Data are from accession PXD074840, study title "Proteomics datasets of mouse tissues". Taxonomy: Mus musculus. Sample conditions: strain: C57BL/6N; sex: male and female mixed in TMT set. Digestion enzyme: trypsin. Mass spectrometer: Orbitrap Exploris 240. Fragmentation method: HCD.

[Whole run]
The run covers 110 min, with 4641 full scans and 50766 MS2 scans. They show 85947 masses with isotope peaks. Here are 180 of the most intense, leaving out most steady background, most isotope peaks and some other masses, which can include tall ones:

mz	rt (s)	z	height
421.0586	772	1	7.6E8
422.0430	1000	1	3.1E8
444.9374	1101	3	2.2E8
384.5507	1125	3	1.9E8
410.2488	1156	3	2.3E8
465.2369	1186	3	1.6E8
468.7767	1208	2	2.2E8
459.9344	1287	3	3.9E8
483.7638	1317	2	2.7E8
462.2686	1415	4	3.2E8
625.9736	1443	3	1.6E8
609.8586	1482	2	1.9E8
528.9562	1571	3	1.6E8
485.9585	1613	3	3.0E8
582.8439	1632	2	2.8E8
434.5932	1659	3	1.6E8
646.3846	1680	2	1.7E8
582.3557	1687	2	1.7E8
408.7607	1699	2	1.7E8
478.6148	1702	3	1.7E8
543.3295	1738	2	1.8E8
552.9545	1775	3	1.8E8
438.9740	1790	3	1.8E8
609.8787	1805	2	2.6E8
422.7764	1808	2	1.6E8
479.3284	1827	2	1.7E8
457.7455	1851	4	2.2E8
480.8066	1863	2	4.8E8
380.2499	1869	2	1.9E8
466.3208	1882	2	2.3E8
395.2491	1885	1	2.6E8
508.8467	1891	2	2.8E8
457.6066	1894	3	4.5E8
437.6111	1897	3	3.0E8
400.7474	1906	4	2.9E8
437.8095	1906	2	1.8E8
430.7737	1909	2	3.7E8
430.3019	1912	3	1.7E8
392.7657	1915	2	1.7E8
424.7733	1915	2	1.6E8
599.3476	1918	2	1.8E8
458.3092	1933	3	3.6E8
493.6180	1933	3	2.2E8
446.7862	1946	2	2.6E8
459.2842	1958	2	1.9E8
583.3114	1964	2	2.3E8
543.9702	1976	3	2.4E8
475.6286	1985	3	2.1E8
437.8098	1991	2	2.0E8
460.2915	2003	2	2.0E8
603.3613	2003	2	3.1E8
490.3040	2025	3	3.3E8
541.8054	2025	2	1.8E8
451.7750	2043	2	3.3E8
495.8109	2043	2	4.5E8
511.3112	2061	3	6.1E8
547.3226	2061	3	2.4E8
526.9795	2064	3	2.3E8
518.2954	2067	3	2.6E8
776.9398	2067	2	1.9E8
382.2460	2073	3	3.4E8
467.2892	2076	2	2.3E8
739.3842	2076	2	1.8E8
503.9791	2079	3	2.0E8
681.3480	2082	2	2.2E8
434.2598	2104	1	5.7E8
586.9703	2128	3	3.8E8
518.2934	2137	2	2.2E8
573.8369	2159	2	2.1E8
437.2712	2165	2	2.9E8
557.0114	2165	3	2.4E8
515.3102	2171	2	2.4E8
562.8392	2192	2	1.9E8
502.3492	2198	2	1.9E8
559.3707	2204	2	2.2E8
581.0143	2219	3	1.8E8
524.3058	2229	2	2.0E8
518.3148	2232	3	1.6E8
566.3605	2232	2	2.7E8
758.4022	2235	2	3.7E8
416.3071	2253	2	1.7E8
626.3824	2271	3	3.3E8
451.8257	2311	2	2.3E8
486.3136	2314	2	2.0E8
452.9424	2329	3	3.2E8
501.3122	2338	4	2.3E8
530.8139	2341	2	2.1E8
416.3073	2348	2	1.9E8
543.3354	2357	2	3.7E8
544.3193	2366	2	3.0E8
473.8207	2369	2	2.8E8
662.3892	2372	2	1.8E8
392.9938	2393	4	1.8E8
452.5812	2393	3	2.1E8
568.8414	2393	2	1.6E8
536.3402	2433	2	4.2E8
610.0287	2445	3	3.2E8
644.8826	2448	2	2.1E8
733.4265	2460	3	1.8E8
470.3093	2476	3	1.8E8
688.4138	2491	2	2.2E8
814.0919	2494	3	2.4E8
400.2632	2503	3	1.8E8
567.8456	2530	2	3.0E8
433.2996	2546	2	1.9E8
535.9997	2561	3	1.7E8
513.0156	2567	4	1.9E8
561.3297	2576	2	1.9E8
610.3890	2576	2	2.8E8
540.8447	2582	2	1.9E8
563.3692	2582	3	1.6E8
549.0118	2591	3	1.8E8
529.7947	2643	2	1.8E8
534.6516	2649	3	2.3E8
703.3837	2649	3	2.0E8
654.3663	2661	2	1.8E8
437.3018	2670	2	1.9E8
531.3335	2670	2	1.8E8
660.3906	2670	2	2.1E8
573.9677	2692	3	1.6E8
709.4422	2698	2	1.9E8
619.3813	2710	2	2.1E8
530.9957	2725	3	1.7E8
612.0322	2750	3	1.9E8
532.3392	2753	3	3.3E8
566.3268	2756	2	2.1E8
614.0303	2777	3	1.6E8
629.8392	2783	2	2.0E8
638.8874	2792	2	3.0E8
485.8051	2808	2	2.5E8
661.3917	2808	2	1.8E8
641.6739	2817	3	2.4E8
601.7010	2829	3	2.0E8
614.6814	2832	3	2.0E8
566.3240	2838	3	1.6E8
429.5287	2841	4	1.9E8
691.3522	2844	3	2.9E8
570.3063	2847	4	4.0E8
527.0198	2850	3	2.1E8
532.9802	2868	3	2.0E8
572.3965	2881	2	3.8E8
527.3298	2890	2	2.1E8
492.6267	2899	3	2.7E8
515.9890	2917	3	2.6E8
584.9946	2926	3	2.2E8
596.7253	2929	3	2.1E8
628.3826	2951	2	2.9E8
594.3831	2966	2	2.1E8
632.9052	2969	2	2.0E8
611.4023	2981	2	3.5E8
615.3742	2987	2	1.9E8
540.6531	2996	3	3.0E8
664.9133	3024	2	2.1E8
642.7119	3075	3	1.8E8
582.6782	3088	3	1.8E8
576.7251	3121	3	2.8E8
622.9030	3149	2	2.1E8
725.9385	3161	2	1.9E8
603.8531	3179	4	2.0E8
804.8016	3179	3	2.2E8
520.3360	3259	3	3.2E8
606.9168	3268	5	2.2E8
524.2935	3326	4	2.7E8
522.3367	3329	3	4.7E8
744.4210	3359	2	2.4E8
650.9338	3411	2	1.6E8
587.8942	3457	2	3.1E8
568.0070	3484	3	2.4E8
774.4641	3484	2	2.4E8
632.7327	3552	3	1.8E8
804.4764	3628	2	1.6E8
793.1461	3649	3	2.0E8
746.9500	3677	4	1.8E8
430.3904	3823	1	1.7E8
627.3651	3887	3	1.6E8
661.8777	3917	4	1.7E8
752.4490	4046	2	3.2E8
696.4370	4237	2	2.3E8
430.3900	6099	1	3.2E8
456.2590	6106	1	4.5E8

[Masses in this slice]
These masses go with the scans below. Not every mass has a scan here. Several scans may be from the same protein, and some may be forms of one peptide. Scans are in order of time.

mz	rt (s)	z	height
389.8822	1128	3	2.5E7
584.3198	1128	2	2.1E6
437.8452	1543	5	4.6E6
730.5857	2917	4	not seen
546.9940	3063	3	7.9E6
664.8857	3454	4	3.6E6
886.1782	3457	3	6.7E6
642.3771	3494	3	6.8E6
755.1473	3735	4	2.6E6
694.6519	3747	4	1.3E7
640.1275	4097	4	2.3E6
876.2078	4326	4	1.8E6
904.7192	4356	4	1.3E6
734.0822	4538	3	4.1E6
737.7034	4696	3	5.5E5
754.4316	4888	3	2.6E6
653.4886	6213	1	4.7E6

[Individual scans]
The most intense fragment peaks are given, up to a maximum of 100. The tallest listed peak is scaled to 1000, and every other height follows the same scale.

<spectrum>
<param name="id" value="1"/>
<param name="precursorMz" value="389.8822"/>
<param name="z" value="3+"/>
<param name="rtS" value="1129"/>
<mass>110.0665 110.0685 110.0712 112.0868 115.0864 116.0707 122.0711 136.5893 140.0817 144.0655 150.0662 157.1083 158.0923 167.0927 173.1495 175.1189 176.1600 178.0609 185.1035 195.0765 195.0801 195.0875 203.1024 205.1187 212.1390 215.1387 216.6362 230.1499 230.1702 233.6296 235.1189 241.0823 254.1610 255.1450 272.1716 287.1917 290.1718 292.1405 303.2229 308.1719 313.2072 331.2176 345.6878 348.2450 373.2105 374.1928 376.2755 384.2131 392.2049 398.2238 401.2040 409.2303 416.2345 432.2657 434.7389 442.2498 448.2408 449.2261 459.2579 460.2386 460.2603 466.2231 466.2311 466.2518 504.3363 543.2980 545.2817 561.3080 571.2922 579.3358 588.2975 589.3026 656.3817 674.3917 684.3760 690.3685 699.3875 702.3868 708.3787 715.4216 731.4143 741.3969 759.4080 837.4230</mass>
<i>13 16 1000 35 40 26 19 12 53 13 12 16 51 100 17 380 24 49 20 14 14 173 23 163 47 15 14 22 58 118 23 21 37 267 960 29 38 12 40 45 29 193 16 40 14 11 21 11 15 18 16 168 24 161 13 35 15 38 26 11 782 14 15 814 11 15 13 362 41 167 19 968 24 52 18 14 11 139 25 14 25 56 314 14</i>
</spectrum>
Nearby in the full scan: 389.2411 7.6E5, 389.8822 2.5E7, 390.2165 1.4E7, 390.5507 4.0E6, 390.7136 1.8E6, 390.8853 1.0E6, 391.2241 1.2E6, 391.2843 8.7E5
Ion assignments:
175.12 y1
272.17 y2
136.59 y2++
409.23 y3
205.12 y3++
466.25 y4
233.63 y4++
579.34 y5
290.17 y5++
708.38 y6
837.42 y7
331.22 b1
460.26 b2
589.30 b3
702.39 b4
759.41 b5
157.11 y1-H2O
158.09 y1-NH3
254.16 y2-H2O
255.15 y2-NH3
392.20 y3-NH3
448.24 y4-H2O
449.23 y4-NH3
690.37 y6-H2O
345.69 y6-H2O++
442.25 b2-H2O
571.29 b3-H2O
684.38 b4-H2O
741.40 b5-H2O
303.22 a1
432.27 a2
561.31 a3
674.39 a4
731.41 a5
167.09 internal-GH-CO
195.09 internal-GH
235.12 internal-HP
292.14 internal-GHP
308.17 internal-LGH
110.07 imm H
112.09 imm R-NH3
230.17 tag ion
Interpretation: (+229.16)-TEELGHPR
Assignment confidence: firm, 99%
Source protein: Inorganic pyrophosphatase 2, mitochondrial (Ppa2, Q91VM9)

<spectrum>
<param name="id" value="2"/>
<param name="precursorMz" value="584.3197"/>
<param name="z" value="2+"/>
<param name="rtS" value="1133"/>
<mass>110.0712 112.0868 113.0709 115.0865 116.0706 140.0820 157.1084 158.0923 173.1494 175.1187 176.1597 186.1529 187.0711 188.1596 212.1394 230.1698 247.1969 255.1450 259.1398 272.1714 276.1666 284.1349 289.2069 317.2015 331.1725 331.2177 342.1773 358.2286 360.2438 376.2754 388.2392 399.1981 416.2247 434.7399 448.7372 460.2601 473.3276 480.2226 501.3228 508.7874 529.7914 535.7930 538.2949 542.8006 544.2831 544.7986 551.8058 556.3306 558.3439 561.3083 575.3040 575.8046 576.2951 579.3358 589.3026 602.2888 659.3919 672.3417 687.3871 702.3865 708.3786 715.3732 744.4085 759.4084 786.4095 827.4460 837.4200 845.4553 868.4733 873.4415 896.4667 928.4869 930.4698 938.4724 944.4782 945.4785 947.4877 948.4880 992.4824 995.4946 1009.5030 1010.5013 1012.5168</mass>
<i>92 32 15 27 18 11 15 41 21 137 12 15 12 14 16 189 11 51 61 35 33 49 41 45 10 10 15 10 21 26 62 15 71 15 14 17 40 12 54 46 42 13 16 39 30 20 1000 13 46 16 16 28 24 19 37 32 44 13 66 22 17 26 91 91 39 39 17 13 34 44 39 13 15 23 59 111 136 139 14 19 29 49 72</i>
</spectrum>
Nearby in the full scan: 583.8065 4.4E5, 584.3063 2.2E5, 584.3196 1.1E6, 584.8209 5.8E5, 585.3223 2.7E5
The same neutral mass as scan 1, in a different charge state and at about the same time. Recurring here: scan 1's b3, b4, b5, y1, y2, y5, y6 and y7.
Ion assignments:
175.12 y1
272.17 y2
579.34 y5
708.38 y6
837.42 y7
331.22 b1
460.26 b2
589.30 b3
702.39 b4
759.41 b5
896.47 b6
448.74 b6++
157.11 y1-H2O
158.09 y1-NH3
255.15 y2-NH3
561.31 a3
868.47 a6
575.80 parent-NH3++
110.07 imm H
112.09 imm R-NH3
230.17 tag ion
Interpretation: (+229.16)-TEELGHPR
Assignment confidence: firm, 99%
Source protein: Inorganic pyrophosphatase 2, mitochondrial (Ppa2, Q91VM9)
Apparently also in the isolation window: (+229.16)-SAIGEGM(+15.99)TR (2+, m/z 583.81): y2 276.17, b2 388.24, y4 480.22, b3 501.32, b4 558.34, b5 687.39, b6 744.41

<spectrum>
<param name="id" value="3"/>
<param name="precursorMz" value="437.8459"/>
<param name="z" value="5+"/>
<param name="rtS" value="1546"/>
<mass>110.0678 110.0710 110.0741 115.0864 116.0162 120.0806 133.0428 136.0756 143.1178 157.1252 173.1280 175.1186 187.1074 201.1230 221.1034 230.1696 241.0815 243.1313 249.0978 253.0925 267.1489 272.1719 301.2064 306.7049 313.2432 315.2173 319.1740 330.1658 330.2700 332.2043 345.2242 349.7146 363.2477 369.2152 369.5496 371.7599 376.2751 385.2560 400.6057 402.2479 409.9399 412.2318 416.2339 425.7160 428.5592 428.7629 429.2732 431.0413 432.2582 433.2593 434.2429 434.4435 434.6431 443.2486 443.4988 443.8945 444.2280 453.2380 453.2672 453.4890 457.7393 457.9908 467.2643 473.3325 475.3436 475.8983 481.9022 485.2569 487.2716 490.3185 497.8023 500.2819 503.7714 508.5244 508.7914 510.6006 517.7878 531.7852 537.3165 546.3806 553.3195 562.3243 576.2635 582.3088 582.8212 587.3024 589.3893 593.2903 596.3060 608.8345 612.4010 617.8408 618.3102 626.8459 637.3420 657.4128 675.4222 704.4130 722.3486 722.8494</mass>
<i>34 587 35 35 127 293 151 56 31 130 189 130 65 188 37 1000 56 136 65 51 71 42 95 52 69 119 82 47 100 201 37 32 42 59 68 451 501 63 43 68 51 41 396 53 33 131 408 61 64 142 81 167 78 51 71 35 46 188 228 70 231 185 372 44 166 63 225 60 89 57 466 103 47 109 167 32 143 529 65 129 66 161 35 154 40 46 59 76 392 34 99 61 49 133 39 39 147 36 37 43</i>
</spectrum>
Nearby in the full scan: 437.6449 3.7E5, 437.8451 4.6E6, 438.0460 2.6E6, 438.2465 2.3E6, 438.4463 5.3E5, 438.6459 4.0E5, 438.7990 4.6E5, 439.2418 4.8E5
Ion assignments:
376.28 y1
315.22 y3++
371.76 y4++
429.27 y5++
497.80 y6++
332.20 y6+++
562.32 y7++
626.85 y8++
537.32 y9+++
301.21 b1
416.23 b2
576.26 b3
467.26 b4++
531.79 b5++
596.31 b6++
722.35 b8++
481.90 b8+++
612.40 y3-NH3
306.70 y3-NH3++
363.25 y4-NH3++
553.32 y7-H2O++
617.84 y8-H2O++
587.30 b6-H2O++
434.24 parent-H2O^5
434.44 parent-NH3^5
253.09 internal-HD
110.07 imm H
133.04 imm C(cam)
230.17 tag ion
434.64 parent-NH3^5 M+1
722.85 b8++ M+1
Interpretation: (+229.16)-ADC(+57.02)K(+229.16)EEHDIPRK(+229.16)
Assignment confidence: firm, 99%
Source protein: Inorganic pyrophosphatase 2, mitochondrial (Ppa2, Q91VM9)

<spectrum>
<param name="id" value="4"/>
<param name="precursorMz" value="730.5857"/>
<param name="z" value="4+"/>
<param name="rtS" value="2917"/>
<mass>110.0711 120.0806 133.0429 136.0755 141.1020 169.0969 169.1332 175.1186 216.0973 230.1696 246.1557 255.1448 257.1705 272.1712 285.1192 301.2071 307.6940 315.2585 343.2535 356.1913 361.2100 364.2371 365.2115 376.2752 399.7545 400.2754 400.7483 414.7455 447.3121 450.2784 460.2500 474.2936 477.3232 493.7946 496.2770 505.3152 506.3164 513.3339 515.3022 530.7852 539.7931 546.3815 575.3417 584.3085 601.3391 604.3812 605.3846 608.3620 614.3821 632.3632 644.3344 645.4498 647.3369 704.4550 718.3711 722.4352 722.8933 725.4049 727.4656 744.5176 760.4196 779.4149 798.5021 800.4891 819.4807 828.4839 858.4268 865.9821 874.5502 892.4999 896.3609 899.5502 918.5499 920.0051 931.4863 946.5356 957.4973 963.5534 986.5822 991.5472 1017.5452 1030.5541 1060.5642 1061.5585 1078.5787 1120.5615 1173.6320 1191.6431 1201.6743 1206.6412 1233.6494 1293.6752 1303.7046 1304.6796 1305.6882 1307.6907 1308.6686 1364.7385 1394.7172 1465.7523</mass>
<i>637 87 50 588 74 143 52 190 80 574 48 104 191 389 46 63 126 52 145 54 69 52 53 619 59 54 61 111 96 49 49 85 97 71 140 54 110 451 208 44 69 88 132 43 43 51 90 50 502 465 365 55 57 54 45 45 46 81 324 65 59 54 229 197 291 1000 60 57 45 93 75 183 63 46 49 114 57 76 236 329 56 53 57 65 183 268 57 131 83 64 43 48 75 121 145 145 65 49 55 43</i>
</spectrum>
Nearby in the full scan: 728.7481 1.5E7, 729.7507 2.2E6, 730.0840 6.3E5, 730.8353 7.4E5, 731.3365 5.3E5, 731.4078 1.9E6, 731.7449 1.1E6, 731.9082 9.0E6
Ion assignments:
175.12 y1
246.16 y2
896.36 y7
718.37 b5
931.49 b7
1030.55 b8
584.31 b9++
110.07 imm H
120.08 imm F
133.04 imm C(cam)
230.17 tag ion
Interpretation: (+229.16)-GAISC(+57.02)VNVHIC(+57.02)DSPFHC(+57.02)TMEEAR
Assignment confidence: good, 90%
Source protein: Inorganic pyrophosphatase 2, mitochondrial (Ppa2, Q91VM9)

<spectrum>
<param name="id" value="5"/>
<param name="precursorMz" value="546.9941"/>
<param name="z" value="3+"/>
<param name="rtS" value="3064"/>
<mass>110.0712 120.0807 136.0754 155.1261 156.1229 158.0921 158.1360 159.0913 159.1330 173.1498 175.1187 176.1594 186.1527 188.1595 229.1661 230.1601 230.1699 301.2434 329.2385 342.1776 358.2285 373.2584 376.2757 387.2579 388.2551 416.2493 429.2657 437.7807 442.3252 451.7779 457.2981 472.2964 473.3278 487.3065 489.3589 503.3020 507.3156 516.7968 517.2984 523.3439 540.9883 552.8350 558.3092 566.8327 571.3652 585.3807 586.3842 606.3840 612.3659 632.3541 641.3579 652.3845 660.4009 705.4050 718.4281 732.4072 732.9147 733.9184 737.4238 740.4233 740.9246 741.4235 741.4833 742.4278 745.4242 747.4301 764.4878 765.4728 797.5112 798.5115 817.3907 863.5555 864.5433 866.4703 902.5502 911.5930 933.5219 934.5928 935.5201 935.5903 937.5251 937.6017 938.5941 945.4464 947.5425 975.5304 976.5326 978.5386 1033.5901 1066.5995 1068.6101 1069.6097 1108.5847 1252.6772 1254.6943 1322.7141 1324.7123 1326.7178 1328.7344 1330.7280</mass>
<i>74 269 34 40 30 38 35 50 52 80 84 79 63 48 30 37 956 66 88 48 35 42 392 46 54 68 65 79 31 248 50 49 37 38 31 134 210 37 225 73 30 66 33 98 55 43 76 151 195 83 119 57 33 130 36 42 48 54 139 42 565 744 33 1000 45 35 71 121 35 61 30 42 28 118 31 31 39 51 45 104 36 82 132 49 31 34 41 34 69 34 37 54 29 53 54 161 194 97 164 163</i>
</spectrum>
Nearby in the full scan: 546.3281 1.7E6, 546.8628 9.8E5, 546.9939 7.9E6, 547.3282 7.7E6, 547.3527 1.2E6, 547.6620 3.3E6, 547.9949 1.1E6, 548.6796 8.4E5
Ion assignments:
376.28 y1
507.32 y2
606.38 y3
737.42 y4
866.47 y5
612.37 y6++
416.25 b1
387.26 b2++
902.55 b3
451.78 b3++
1033.59 b4
517.30 b4++
566.83 b5++
632.35 b6++
388.26 a1
540.99 parent-H2O+++
159.09 imm W
230.17 tag ion
Interpretation: (+229.16)-WK(+229.16)EMVMK(+229.16)
Assignment confidence: firm, 99%
Source protein: Inorganic pyrophosphatase 2, mitochondrial (Ppa2, Q91VM9)

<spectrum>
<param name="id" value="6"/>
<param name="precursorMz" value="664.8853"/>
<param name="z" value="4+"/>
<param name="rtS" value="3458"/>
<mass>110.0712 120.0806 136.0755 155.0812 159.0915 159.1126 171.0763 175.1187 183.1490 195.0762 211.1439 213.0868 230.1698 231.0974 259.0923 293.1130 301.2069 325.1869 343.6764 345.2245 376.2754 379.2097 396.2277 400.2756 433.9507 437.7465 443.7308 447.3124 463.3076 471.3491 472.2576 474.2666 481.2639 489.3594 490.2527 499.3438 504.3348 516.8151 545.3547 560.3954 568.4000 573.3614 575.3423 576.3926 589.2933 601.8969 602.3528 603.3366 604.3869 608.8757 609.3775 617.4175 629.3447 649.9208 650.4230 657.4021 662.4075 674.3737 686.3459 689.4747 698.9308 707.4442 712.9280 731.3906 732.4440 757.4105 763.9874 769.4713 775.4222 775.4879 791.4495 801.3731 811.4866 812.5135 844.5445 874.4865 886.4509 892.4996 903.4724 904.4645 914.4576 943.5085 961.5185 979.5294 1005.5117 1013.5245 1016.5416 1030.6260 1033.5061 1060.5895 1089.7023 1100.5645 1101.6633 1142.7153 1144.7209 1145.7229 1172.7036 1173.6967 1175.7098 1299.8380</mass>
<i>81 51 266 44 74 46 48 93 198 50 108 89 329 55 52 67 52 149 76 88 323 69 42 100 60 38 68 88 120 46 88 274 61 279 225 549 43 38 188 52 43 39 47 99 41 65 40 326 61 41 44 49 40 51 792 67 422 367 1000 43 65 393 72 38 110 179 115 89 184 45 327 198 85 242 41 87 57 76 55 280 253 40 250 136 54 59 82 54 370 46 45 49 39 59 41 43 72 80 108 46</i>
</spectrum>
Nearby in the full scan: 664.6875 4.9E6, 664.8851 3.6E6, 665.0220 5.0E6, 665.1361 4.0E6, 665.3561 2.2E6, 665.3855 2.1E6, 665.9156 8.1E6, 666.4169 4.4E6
Ion assignments:
376.28 y1
489.36 y2
604.39 y3
732.44 y4
1089.70 y5
545.35 y5++
601.90 y6++
1299.84 y7
650.42 y7++
433.95 y7+++
707.44 y8++
763.99 y9++
812.51 y10++
490.25 b2
603.34 b3
674.37 b4
775.42 b5
904.46 b6
1033.51 b7
471.35 y2-H2O
698.93 y8-NH3++
757.41 b5-H2O
886.45 b6-H2O
575.34 a3
1005.51 a7
325.19 internal-PLN
568.40 internal-PIK(+229.16)
811.49 internal-PIK(+229.16)QD
230.17 tag ion
Interpretation: (+229.16)-MEIATEEPLNPIK(+229.16)QDIK(+229.16)
Assignment confidence: firm, 99%
Source protein: Inorganic pyrophosphatase 2, mitochondrial (Ppa2, Q91VM9)

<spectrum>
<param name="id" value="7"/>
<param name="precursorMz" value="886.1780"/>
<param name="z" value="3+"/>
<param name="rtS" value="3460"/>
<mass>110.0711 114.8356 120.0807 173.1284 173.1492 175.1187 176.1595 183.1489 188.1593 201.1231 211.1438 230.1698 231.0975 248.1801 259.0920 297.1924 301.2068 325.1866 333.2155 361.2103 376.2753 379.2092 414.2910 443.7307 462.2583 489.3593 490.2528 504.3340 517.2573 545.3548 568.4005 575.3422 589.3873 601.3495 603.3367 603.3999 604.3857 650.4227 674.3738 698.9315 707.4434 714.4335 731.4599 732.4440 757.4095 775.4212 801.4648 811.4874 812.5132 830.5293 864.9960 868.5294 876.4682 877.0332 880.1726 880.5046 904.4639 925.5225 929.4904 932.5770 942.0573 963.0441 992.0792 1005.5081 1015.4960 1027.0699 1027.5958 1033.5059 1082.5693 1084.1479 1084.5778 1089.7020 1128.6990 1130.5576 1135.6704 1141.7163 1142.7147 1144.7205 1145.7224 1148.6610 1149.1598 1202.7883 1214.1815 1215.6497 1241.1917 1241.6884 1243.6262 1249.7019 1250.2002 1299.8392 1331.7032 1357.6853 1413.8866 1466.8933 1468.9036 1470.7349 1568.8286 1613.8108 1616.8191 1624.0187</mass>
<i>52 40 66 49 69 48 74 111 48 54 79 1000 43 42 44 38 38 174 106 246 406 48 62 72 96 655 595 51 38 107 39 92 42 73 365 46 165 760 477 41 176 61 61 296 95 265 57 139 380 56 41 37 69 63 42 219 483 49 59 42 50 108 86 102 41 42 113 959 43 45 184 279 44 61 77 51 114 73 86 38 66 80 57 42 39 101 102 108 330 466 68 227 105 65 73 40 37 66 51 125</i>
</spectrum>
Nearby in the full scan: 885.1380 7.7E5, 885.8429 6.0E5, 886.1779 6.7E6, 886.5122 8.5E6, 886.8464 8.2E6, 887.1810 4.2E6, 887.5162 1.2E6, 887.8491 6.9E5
Same neutral mass as scan 6, in a different charge state and at about the same time. Shared peaks include that scan's y3, y4, y5, y5++, y7, y7++, y8++ and y10++.
Ion assignments:
376.28 y1
489.36 y2
604.39 y3
732.44 y4
1089.70 y5
545.35 y5++
1202.79 y6
1299.84 y7
650.42 y7++
1413.89 y8
707.44 y8++
1624.02 y10
812.51 y10++
877.03 y11++
992.08 y13++
1027.60 y14++
1084.15 y15++
1148.66 y16++
361.21 b1
490.25 b2
603.34 b3
674.37 b4
775.42 b5
904.46 b6
1033.51 b7
1130.56 b8
1357.69 b10
963.04 b13++
1027.07 b14++
1084.58 b15++
714.43 y4-H2O
698.93 y8-NH3++
757.41 b5-H2O
1015.50 b7-H2O
333.22 a1
462.26 a2
575.34 a3
876.47 a6
1005.51 a7
880.17 parent-H2O+++
880.50 parent-NH3+++
183.15 internal-PL-CO
211.14 internal-PL
231.10 internal-TE
259.09 internal-EE
325.19 internal-PLN
568.40 internal-PIK(+229.16)
601.35 internal-K(+229.16)QD
811.49 internal-PIK(+229.16)QD
230.17 tag ion
1149.16 y16++ M+1
Interpretation: (+229.16)-MEIATEEPLNPIK(+229.16)QDIK(+229.16)
Assignment confidence: firm, 99%
Source protein: Inorganic pyrophosphatase 2, mitochondrial (Ppa2, Q91VM9)

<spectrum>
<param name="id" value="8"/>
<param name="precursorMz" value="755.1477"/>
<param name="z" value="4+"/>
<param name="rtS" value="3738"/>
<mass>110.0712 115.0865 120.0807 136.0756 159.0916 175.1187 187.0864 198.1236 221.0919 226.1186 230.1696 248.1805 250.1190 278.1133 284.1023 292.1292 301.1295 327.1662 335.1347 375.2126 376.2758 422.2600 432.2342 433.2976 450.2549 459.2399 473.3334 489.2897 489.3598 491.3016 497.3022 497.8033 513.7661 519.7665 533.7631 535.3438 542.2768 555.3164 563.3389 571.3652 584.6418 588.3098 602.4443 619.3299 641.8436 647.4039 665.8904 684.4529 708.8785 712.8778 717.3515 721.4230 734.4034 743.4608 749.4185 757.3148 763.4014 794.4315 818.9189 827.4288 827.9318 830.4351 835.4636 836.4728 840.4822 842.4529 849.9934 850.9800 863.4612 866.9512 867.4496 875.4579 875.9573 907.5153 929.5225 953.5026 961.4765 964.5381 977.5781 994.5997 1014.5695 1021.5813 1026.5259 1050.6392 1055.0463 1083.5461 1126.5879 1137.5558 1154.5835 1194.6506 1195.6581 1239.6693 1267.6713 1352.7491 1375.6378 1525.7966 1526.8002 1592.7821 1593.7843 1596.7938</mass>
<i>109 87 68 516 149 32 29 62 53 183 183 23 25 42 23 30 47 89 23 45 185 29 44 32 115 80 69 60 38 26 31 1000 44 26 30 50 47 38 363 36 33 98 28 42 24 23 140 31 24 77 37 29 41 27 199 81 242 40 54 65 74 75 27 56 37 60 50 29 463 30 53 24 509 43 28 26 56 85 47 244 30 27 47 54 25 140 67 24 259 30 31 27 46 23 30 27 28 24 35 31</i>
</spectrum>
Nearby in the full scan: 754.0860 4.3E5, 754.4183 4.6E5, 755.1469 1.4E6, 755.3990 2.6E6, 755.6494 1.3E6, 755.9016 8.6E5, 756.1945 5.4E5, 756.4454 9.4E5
Ion assignments:
376.28 y1
491.30 y2
647.40 y3
994.60 y6
497.80 y6++
555.32 y7++
712.88 y9++
1525.80 y10
763.40 y10++
827.43 y11++
875.96 y12++
450.25 b2
563.34 b3
749.42 b4
863.46 b5
1026.53 b6
1083.55 b7
1154.58 b8
1267.67 b9
743.46 y4-NH3
977.58 y6-NH3
489.29 y6-NH3++
818.92 y11-NH3++
866.95 y12-H2O++
867.45 y12-NH3++
1137.56 b8-NH3
422.26 a2
535.34 a3
721.42 a4
835.46 a5
1126.59 a8
1239.67 a9
198.12 internal-PQ-CO
221.09 internal-YG
226.12 internal-PQ
250.12 internal-NY-CO
278.11 internal-NY
292.13 internal-YGA
301.13 internal-WN
327.17 internal-PQT
335.13 internal-NYG
619.33 internal-PHLRD
757.31 internal-PQTWED
110.07 imm H
136.08 imm Y
159.09 imm W
230.17 tag ion
827.93 y11++ M+1
1526.80 y10 M+1
Interpretation: (+229.16)-GYIWNYGALPQTWEDPHLRDK(+229.16)
Assignment confidence: firm, 99%
Source protein: Inorganic pyrophosphatase 2, mitochondrial (Ppa2, Q91VM9)

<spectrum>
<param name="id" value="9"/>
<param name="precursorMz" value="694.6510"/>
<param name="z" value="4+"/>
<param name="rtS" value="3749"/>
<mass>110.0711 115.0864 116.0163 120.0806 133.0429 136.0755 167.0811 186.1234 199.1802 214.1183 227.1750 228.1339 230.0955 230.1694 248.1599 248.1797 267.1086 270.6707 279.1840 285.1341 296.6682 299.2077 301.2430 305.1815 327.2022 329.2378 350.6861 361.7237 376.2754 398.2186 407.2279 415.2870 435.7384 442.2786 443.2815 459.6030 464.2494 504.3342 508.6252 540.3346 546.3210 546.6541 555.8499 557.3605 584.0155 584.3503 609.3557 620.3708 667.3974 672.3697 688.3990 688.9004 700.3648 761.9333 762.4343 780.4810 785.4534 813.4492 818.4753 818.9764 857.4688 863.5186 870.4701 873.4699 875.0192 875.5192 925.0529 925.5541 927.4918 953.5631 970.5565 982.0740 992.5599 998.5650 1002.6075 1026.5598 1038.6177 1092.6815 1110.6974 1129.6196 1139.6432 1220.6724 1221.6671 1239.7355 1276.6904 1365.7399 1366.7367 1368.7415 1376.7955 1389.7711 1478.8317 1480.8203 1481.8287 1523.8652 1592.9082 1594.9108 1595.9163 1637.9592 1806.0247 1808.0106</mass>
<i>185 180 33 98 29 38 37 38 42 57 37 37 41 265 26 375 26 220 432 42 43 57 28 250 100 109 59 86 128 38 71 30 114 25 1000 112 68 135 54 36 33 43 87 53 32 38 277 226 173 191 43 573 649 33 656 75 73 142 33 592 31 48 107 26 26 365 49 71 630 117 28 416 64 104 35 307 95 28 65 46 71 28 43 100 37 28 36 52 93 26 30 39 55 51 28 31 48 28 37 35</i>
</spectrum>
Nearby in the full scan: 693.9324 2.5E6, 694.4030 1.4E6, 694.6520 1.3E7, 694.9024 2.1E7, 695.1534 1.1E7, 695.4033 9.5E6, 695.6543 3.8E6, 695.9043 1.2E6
Ion assignments:
442.28 y4
1026.56 y10
1139.64 y11
1376.80 b9
688.90 b9++
1523.87 b10
762.43 b10++
818.98 b11++
875.52 b12++
120.08 imm F
Interpretation: (+229.16)-TAK(+229.16)NSSVTEFILAGLTNQPGLR
Assignment confidence: tentative, 60%
Source protein: Olfactory receptor (Or8b12b, Q8VG17), if the peptide is right

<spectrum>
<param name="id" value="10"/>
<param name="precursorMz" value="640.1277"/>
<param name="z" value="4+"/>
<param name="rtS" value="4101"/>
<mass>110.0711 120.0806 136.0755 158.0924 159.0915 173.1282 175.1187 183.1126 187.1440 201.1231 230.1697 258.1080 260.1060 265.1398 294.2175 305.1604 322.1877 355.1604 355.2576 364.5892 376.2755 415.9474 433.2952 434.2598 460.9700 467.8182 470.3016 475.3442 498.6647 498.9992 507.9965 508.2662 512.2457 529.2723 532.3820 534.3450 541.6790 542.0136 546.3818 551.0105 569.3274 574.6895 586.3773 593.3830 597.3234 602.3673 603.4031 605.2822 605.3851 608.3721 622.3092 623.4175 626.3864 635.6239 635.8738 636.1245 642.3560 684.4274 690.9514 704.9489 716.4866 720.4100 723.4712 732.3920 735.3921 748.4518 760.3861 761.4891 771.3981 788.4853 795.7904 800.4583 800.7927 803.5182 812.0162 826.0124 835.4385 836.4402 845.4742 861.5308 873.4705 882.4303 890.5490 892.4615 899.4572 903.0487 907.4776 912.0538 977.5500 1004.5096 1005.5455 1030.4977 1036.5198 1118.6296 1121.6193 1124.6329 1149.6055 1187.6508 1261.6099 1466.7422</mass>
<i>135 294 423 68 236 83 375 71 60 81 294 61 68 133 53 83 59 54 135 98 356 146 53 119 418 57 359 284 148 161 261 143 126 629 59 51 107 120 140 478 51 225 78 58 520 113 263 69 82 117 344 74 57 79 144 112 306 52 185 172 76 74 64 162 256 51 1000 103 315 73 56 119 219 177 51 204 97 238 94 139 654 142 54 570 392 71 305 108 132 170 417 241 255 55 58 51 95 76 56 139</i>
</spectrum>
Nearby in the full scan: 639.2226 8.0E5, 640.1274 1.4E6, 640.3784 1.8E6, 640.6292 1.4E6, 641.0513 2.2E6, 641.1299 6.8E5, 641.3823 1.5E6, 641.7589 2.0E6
Ion assignments:
175.12 y1
322.19 y2
508.27 y3
622.31 y4
735.39 y5
836.44 y6
907.48 y7
1036.52 y8
1149.61 y9
1466.74 y12
294.22 b1++
546.38 b3++
364.59 b3+++
623.42 b5++
415.95 b5+++
704.95 b6++
470.30 b6+++
761.49 b7++
508.00 b7+++
826.01 b8++
551.01 b8+++
861.53 b9++
574.69 b9+++
912.05 b10++
608.37 b10+++
158.09 y1-NH3
305.16 y2-NH3
605.28 y4-NH3
716.49 b2-H2O
903.05 b10-H2O++
635.62 parent-H2O++++
635.87 parent-NH3++++
120.08 imm F
136.08 imm Y
159.09 imm W
230.17 tag ion
636.12 parent-NH3++++ M+1
Interpretation: (+229.16)-K(+229.16)FK(+229.16)PGYLEATLNWFR
Assignment confidence: firm, 99%
Source protein: Inorganic pyrophosphatase 2, mitochondrial (Ppa2, Q91VM9)

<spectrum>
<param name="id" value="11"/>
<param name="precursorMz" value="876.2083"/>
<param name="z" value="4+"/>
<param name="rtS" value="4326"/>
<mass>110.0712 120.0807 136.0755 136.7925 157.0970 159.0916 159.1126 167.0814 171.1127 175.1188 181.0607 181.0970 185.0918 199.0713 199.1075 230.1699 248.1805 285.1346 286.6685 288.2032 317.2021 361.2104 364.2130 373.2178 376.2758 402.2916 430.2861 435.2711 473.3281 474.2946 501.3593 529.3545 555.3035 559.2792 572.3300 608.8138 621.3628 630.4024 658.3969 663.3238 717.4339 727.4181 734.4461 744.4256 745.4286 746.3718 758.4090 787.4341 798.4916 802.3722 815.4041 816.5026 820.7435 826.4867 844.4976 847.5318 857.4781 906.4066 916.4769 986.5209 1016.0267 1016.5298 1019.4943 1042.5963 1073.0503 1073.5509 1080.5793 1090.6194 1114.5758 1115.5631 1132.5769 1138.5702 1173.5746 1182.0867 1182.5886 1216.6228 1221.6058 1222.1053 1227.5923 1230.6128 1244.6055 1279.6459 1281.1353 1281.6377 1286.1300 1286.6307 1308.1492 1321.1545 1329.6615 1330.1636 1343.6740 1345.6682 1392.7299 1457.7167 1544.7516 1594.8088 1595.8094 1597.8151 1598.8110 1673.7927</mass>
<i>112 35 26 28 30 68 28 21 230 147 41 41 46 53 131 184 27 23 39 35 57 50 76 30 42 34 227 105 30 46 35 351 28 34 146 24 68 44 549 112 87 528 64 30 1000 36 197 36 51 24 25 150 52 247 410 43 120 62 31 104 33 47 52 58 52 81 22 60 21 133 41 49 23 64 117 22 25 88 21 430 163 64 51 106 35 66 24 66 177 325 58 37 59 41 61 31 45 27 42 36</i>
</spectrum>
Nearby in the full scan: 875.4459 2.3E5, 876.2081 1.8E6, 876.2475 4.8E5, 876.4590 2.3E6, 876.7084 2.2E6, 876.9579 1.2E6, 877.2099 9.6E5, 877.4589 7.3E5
Ion assignments:
175.12 y1
288.20 y2
435.27 y3
572.33 y4
286.67 y4++
758.41 y5
857.48 y6
986.52 y7
1115.56 y8
1244.61 y9
1343.67 y10
1457.72 y11
1544.75 y12
1673.79 y13
1016.03 y14++
1073.05 y15++
1138.57 y16++
1182.09 y17++
1230.61 y18++
820.74 y18+++
1281.14 y19++
1329.66 y20++
317.20 b1
430.29 b2
529.35 b3
658.40 b4
745.43 b5
844.50 b6
1042.60 b8
555.30 y4-NH3
1173.57 y17-NH3++
1221.61 y18-H2O++
1222.11 y18-NH3++
1321.15 y20-NH3++
727.42 b5-H2O
826.49 b6-H2O
1598.81 b24-H2O++
402.29 a2
501.36 a3
630.40 a4
717.43 a5
816.50 a6
157.10 internal-PS-CO
167.08 internal-PS-H2O
171.11 internal-PT-CO
181.10 internal-PT-H2O
185.09 internal-PS
199.11 internal-PT
285.13 internal-HF
787.43 internal-PSMNK(+229.16)
916.48 internal-PSMNK(+229.16)E
110.07 imm H
120.08 imm F
159.09 imm W
230.17 tag ion
1016.53 y14++ M+1
1073.55 y15++ M+1
1182.59 y17++ M+1
1281.64 y19++ M+1
1330.16 y20++ M+1
Interpretation: (+229.16)-SLVESVPTPSMNK(+229.16)ESNVEEEVWHFLR
Assignment confidence: firm, 99%
Source protein: Inorganic pyrophosphatase 2, mitochondrial (Ppa2, Q91VM9)

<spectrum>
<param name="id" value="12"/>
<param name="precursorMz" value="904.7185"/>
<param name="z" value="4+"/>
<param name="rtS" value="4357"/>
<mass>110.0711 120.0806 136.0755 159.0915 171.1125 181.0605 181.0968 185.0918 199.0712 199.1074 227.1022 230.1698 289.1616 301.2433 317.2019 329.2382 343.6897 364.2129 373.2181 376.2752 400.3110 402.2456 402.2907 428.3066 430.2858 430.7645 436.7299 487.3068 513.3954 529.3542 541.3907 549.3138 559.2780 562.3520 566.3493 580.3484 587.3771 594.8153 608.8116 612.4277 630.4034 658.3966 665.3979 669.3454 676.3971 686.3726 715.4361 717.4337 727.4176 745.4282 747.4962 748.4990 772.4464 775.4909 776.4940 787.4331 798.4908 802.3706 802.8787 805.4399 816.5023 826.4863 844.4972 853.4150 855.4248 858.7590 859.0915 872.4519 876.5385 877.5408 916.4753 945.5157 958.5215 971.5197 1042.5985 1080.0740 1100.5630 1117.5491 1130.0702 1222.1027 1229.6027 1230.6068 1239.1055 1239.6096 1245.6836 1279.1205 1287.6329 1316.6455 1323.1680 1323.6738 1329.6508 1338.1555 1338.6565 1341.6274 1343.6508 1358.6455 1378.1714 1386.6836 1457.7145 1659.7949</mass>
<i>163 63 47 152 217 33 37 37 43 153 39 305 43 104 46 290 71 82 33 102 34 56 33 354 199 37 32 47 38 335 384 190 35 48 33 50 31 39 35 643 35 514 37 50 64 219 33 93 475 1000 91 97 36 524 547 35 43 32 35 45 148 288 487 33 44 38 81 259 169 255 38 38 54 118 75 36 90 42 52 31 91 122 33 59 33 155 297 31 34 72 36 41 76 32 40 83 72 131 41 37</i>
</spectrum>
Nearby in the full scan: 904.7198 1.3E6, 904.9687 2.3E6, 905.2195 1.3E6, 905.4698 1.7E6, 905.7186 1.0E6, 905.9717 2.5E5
Against scan 11, this peptide measures about 114.04 Da heavier. The peaks in common include scan 11's b1, b2, b3, b4, b5, b6 and b8. Moved by the same mass, divided by the ion's charge: scan 11's y1 to 289.16 (y2 here), y2 to 402.25 (y3 here), y3 to 549.31 (y4 here), y4 to 686.37 (y5 here), y4++ to 343.69 (y5++ here).
Ion assignments:
289.16 y2
402.25 y3
549.31 y4
686.37 y5
343.69 y5++
872.45 y6
436.73 y6++
971.52 y7
1100.56 y8
1229.60 y9
1358.65 y10
1457.71 y11
1130.07 y16++
1239.11 y18++
1287.63 y19++
858.76 y19+++
1338.16 y20++
1386.68 y21++
317.20 b1
430.29 b2
529.35 b3
658.40 b4
745.43 b5
844.50 b6
1042.60 b8
1080.07 b16++
1323.17 b20++
669.35 y5-NH3
855.42 y6-NH3
1341.63 y10-NH3
1279.12 y19-NH3++
1329.65 y20-NH3++
1378.17 y21-NH3++
727.42 b5-H2O
826.49 b6-H2O
402.29 a2
630.40 a4
717.43 a5
816.50 a6
171.11 internal-PT-CO
181.10 internal-PT-H2O
185.09 internal-PS
199.11 internal-PT
487.31 internal-K(+229.16)E
787.43 internal-PSMNK(+229.16)
916.48 internal-PSMNK(+229.16)E
110.07 imm H
120.08 imm F
159.09 imm W
230.17 tag ion
859.09 y19+++ M+1
1230.61 y9 M+1
1239.61 y18++ M+1
1323.67 b20++ M+1
1338.66 y20++ M+1
Interpretation: (+229.16)-SLVESVPTPSMNK(+229.16)ESNVEEEVWHFLRN
Assignment confidence: firm, 99%
Source protein: Inorganic pyrophosphatase 2, mitochondrial (Ppa2, Q91VM9)

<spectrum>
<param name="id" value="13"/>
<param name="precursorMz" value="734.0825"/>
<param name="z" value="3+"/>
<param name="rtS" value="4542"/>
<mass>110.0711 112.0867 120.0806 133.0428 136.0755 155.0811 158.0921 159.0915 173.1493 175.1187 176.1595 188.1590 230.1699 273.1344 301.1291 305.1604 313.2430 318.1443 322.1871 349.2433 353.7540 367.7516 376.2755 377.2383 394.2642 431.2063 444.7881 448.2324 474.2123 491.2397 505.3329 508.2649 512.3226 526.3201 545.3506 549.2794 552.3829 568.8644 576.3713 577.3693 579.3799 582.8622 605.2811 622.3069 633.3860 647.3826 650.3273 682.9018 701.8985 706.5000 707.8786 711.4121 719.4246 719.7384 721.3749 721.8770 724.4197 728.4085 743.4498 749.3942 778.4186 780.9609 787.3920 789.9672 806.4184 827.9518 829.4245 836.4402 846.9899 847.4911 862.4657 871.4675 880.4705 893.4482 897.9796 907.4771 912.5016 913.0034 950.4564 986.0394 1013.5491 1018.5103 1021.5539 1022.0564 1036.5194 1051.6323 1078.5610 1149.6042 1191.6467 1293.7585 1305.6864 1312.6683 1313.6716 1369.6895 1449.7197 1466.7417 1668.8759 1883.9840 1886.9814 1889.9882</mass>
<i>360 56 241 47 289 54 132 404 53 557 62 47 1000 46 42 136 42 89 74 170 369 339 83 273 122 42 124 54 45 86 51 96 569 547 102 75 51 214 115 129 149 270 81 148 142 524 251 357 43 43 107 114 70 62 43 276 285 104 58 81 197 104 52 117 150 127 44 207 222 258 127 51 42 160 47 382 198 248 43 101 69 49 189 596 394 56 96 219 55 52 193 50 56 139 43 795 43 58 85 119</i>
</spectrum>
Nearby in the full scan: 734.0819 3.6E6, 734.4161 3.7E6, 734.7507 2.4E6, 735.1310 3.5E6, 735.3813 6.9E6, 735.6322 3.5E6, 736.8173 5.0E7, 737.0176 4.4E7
Compared with scan 10, the neutral mass is about 357.26 Da lighter. The peaks in common include that scan's y2, y3, y4, y6, y7, y8, y9 and y12. Moved by the same mass, divided by the ion's charge: scan 10's b3++ to 367.75 (b2++ here), b5++ to 444.79 (b4++ here), b6++ to 526.32 (b5++ here), b7++ to 582.86 (b6++ here), b8++ to 647.38 (b7++ here).
Ion assignments:
175.12 y1
322.19 y2
508.26 y3
622.31 y4
836.44 y6
907.48 y7
1036.52 y8
1149.60 y9
1312.67 y10
1369.69 y11
1466.74 y12
912.50 y13++
377.24 b1
367.75 b2++
444.79 b4++
1051.63 b5
526.32 b5++
582.86 b6++
1293.76 b7
647.38 b7++
682.90 b8++
789.97 b10++
846.99 b11++
158.09 y1-NH3
305.16 y2-NH3
491.24 y3-NH3
605.28 y4-NH3
1018.51 y8-H2O
1449.72 y12-NH3
724.42 b9-H2O++
780.96 b10-H2O++
349.24 a1
706.50 a2
728.41 parent-NH3+++
155.08 internal-PG
273.13 internal-NW-CO
301.13 internal-NW
318.14 internal-PGY
112.09 imm R-NH3
120.08 imm F
136.08 imm Y
159.09 imm W
230.17 tag ion
847.49 b11++ M+1
913.00 y13++ M+1
1313.67 y10 M+1
Interpretation: (+229.16)-FK(+229.16)PGYLEATLNWFR
Assignment confidence: firm, 99%
Source protein: Inorganic pyrophosphatase 2, mitochondrial (Ppa2, Q91VM9)

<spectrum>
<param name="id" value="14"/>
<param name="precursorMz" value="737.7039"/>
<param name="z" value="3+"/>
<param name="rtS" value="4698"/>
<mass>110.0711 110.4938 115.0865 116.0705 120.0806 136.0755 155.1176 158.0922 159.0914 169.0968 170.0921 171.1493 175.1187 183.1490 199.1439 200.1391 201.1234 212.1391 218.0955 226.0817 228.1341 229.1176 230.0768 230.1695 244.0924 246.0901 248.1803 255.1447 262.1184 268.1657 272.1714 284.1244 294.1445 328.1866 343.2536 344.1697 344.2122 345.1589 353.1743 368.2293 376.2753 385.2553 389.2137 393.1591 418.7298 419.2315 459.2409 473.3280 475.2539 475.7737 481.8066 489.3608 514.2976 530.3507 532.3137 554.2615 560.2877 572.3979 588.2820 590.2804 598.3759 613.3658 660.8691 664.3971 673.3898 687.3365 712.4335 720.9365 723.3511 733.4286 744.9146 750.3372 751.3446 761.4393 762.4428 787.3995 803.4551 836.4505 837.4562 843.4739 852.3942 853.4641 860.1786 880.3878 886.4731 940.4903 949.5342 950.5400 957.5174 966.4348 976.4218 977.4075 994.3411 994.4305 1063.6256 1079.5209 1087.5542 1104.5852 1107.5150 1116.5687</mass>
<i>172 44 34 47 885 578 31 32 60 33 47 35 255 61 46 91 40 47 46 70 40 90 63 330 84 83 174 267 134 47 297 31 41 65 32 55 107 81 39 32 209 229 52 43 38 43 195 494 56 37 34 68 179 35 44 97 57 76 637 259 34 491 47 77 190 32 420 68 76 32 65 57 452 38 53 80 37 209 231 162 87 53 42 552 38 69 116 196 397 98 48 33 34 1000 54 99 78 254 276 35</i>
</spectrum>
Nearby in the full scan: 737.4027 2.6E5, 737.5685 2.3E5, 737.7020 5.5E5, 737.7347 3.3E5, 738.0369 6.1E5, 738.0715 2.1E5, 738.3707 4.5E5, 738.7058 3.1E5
Ion assignments:
175.12 y1
272.17 y2
385.26 y3
514.30 y4
613.37 y5
712.43 y6
843.47 y7
957.52 y8
1104.59 y9
344.21 b1
459.24 b2
588.28 b3
751.34 b4
880.39 b5
994.43 b6
1107.52 b7
158.09 y1-NH3
255.14 y2-NH3
368.23 y3-NH3
940.49 y8-NH3
1087.55 y9-NH3
976.42 b6-H2O
977.41 b6-NH3
560.29 a3
723.35 a4
852.39 a5
966.43 a6
1079.52 a7
171.15 internal-VV-CO
199.14 internal-VV
200.14 internal-NL-CO
201.12 internal-VE-CO
218.10 internal-NM-CO
226.08 internal-EN-H2O
228.13 internal-NL
229.12 internal-VE
244.09 internal-EN
246.09 internal-NM
262.12 internal-FN
328.19 internal-VVE
345.16 internal-NMV
393.16 internal-FNM
120.08 imm F
136.08 imm Y
230.17 tag ion
Interpretation: (+229.16)-NDEYENLFNMVVEIPR
Assignment confidence: firm, 99%
Source protein: Inorganic pyrophosphatase 2, mitochondrial (Ppa2, Q91VM9)

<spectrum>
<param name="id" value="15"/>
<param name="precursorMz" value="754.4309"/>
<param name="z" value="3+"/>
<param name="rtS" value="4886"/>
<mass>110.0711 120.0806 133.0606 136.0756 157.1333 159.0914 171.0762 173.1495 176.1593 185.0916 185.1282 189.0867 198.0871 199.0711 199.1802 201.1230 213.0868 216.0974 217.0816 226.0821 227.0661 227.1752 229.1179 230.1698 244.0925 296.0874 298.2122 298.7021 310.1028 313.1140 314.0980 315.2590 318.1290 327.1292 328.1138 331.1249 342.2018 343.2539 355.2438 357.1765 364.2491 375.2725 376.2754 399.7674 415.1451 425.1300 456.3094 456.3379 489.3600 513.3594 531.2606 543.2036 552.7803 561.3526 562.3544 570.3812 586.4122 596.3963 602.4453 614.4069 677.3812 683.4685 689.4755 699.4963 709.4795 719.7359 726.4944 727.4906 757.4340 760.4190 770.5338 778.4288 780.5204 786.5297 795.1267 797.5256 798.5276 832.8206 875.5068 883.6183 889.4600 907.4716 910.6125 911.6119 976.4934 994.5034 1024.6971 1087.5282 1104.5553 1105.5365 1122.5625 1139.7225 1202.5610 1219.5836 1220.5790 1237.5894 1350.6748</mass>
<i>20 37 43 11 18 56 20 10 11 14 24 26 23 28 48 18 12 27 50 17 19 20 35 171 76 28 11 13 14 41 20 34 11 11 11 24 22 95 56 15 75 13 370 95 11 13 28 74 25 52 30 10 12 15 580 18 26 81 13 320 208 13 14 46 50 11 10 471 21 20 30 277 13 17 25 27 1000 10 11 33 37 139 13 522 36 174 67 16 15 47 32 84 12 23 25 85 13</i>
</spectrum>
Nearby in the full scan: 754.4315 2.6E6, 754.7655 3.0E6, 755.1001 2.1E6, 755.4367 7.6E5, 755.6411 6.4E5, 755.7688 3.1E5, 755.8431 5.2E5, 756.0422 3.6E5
Ion assignments:
376.28 y1
562.35 y2
677.38 y3
778.43 y4
907.47 y5
994.50 y6
1122.56 y7
1237.59 y8
1350.67 y9
343.25 b1
456.34 b2
513.36 b3
614.41 b4
727.49 b5
798.53 b6
911.61 b7
1024.70 b8
1139.72 b9
760.42 y4-H2O
889.46 y5-H2O
976.49 y6-H2O
1104.56 y7-H2O
1105.54 y7-NH3
552.78 y7-H2O++
1219.58 y8-H2O
596.40 b4-H2O
709.48 b5-H2O
780.52 b6-H2O
315.26 a1
586.41 a4
699.50 a5
770.53 a6
883.62 a7
157.13 internal-LA-CO
185.13 internal-LA
189.09 internal-SE-CO
198.09 internal-QS-H2O
199.07 internal-SE-H2O
199.18 internal-LI-CO
201.12 internal-ID-CO
216.10 internal-QS
217.08 internal-SE
227.18 internal-LI
229.12 internal-ID
244.09 internal-DQ
298.21 internal-LAL
313.11 internal-DQS-H2O
318.13 internal-SET
331.12 internal-DQS
342.20 internal-LID
357.18 internal-IDQ
159.09 imm W
230.17 tag ion
1220.58 y8-H2O M+1
Interpretation: (+229.16)-ILGTLALIDQSETDWK(+229.16)
Assignment confidence: firm, 99%
Source protein: Inorganic pyrophosphatase 2, mitochondrial (Ppa2, Q91VM9)

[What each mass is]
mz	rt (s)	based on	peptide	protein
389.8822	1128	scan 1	(+229.16)-TEELGHPR	Ppa2
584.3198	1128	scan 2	(+229.16)-TEELGHPR	Ppa2
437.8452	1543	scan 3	(+229.16)-ADC(+57.02)K(+229.16)EEHDIPRK(+229.16)	Ppa2
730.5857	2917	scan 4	(+229.16)-GAISC(+57.02)VNVHIC(+57.02)DSPFHC(+57.02)TMEEAR	Ppa2
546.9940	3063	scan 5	(+229.16)-WK(+229.16)EMVMK(+229.16)	Ppa2
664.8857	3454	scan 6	(+229.16)-MEIATEEPLNPIK(+229.16)QDIK(+229.16)	Ppa2
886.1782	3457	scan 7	(+229.16)-MEIATEEPLNPIK(+229.16)QDIK(+229.16)	Ppa2
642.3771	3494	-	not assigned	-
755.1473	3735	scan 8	(+229.16)-GYIWNYGALPQTWEDPHLRDK(+229.16)	Ppa2
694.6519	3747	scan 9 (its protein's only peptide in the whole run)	(+229.16)-TAK(+229.16)NSSVTEFILAGLTNQPGLR (uncertain)	Or8b12b, if the peptide is right (rests on one peptide)
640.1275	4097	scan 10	(+229.16)-K(+229.16)FK(+229.16)PGYLEATLNWFR	Ppa2
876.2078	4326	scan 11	(+229.16)-SLVESVPTPSMNK(+229.16)ESNVEEEVWHFLR	Ppa2
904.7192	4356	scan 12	(+229.16)-SLVESVPTPSMNK(+229.16)ESNVEEEVWHFLRN	Ppa2
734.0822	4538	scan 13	(+229.16)-FK(+229.16)PGYLEATLNWFR	Ppa2
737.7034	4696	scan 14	(+229.16)-NDEYENLFNMVVEIPR	Ppa2
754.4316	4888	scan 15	(+229.16)-ILGTLALIDQSETDWK(+229.16)	Ppa2
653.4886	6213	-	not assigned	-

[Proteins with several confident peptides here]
- Scans 1, 2, 3, 4, 5, 6, 7, 8, 10, 11, 12, 13, 14 and 15: 12 peptides of Inorganic pyrophosphatase 2, mitochondrial (Ppa2, Q91VM9). These scans cover residues 32-39, 65-76, 80-95, 101-117, 132-152, 183-198, 220-234, 270-276 and 281-330 of its 330 residues.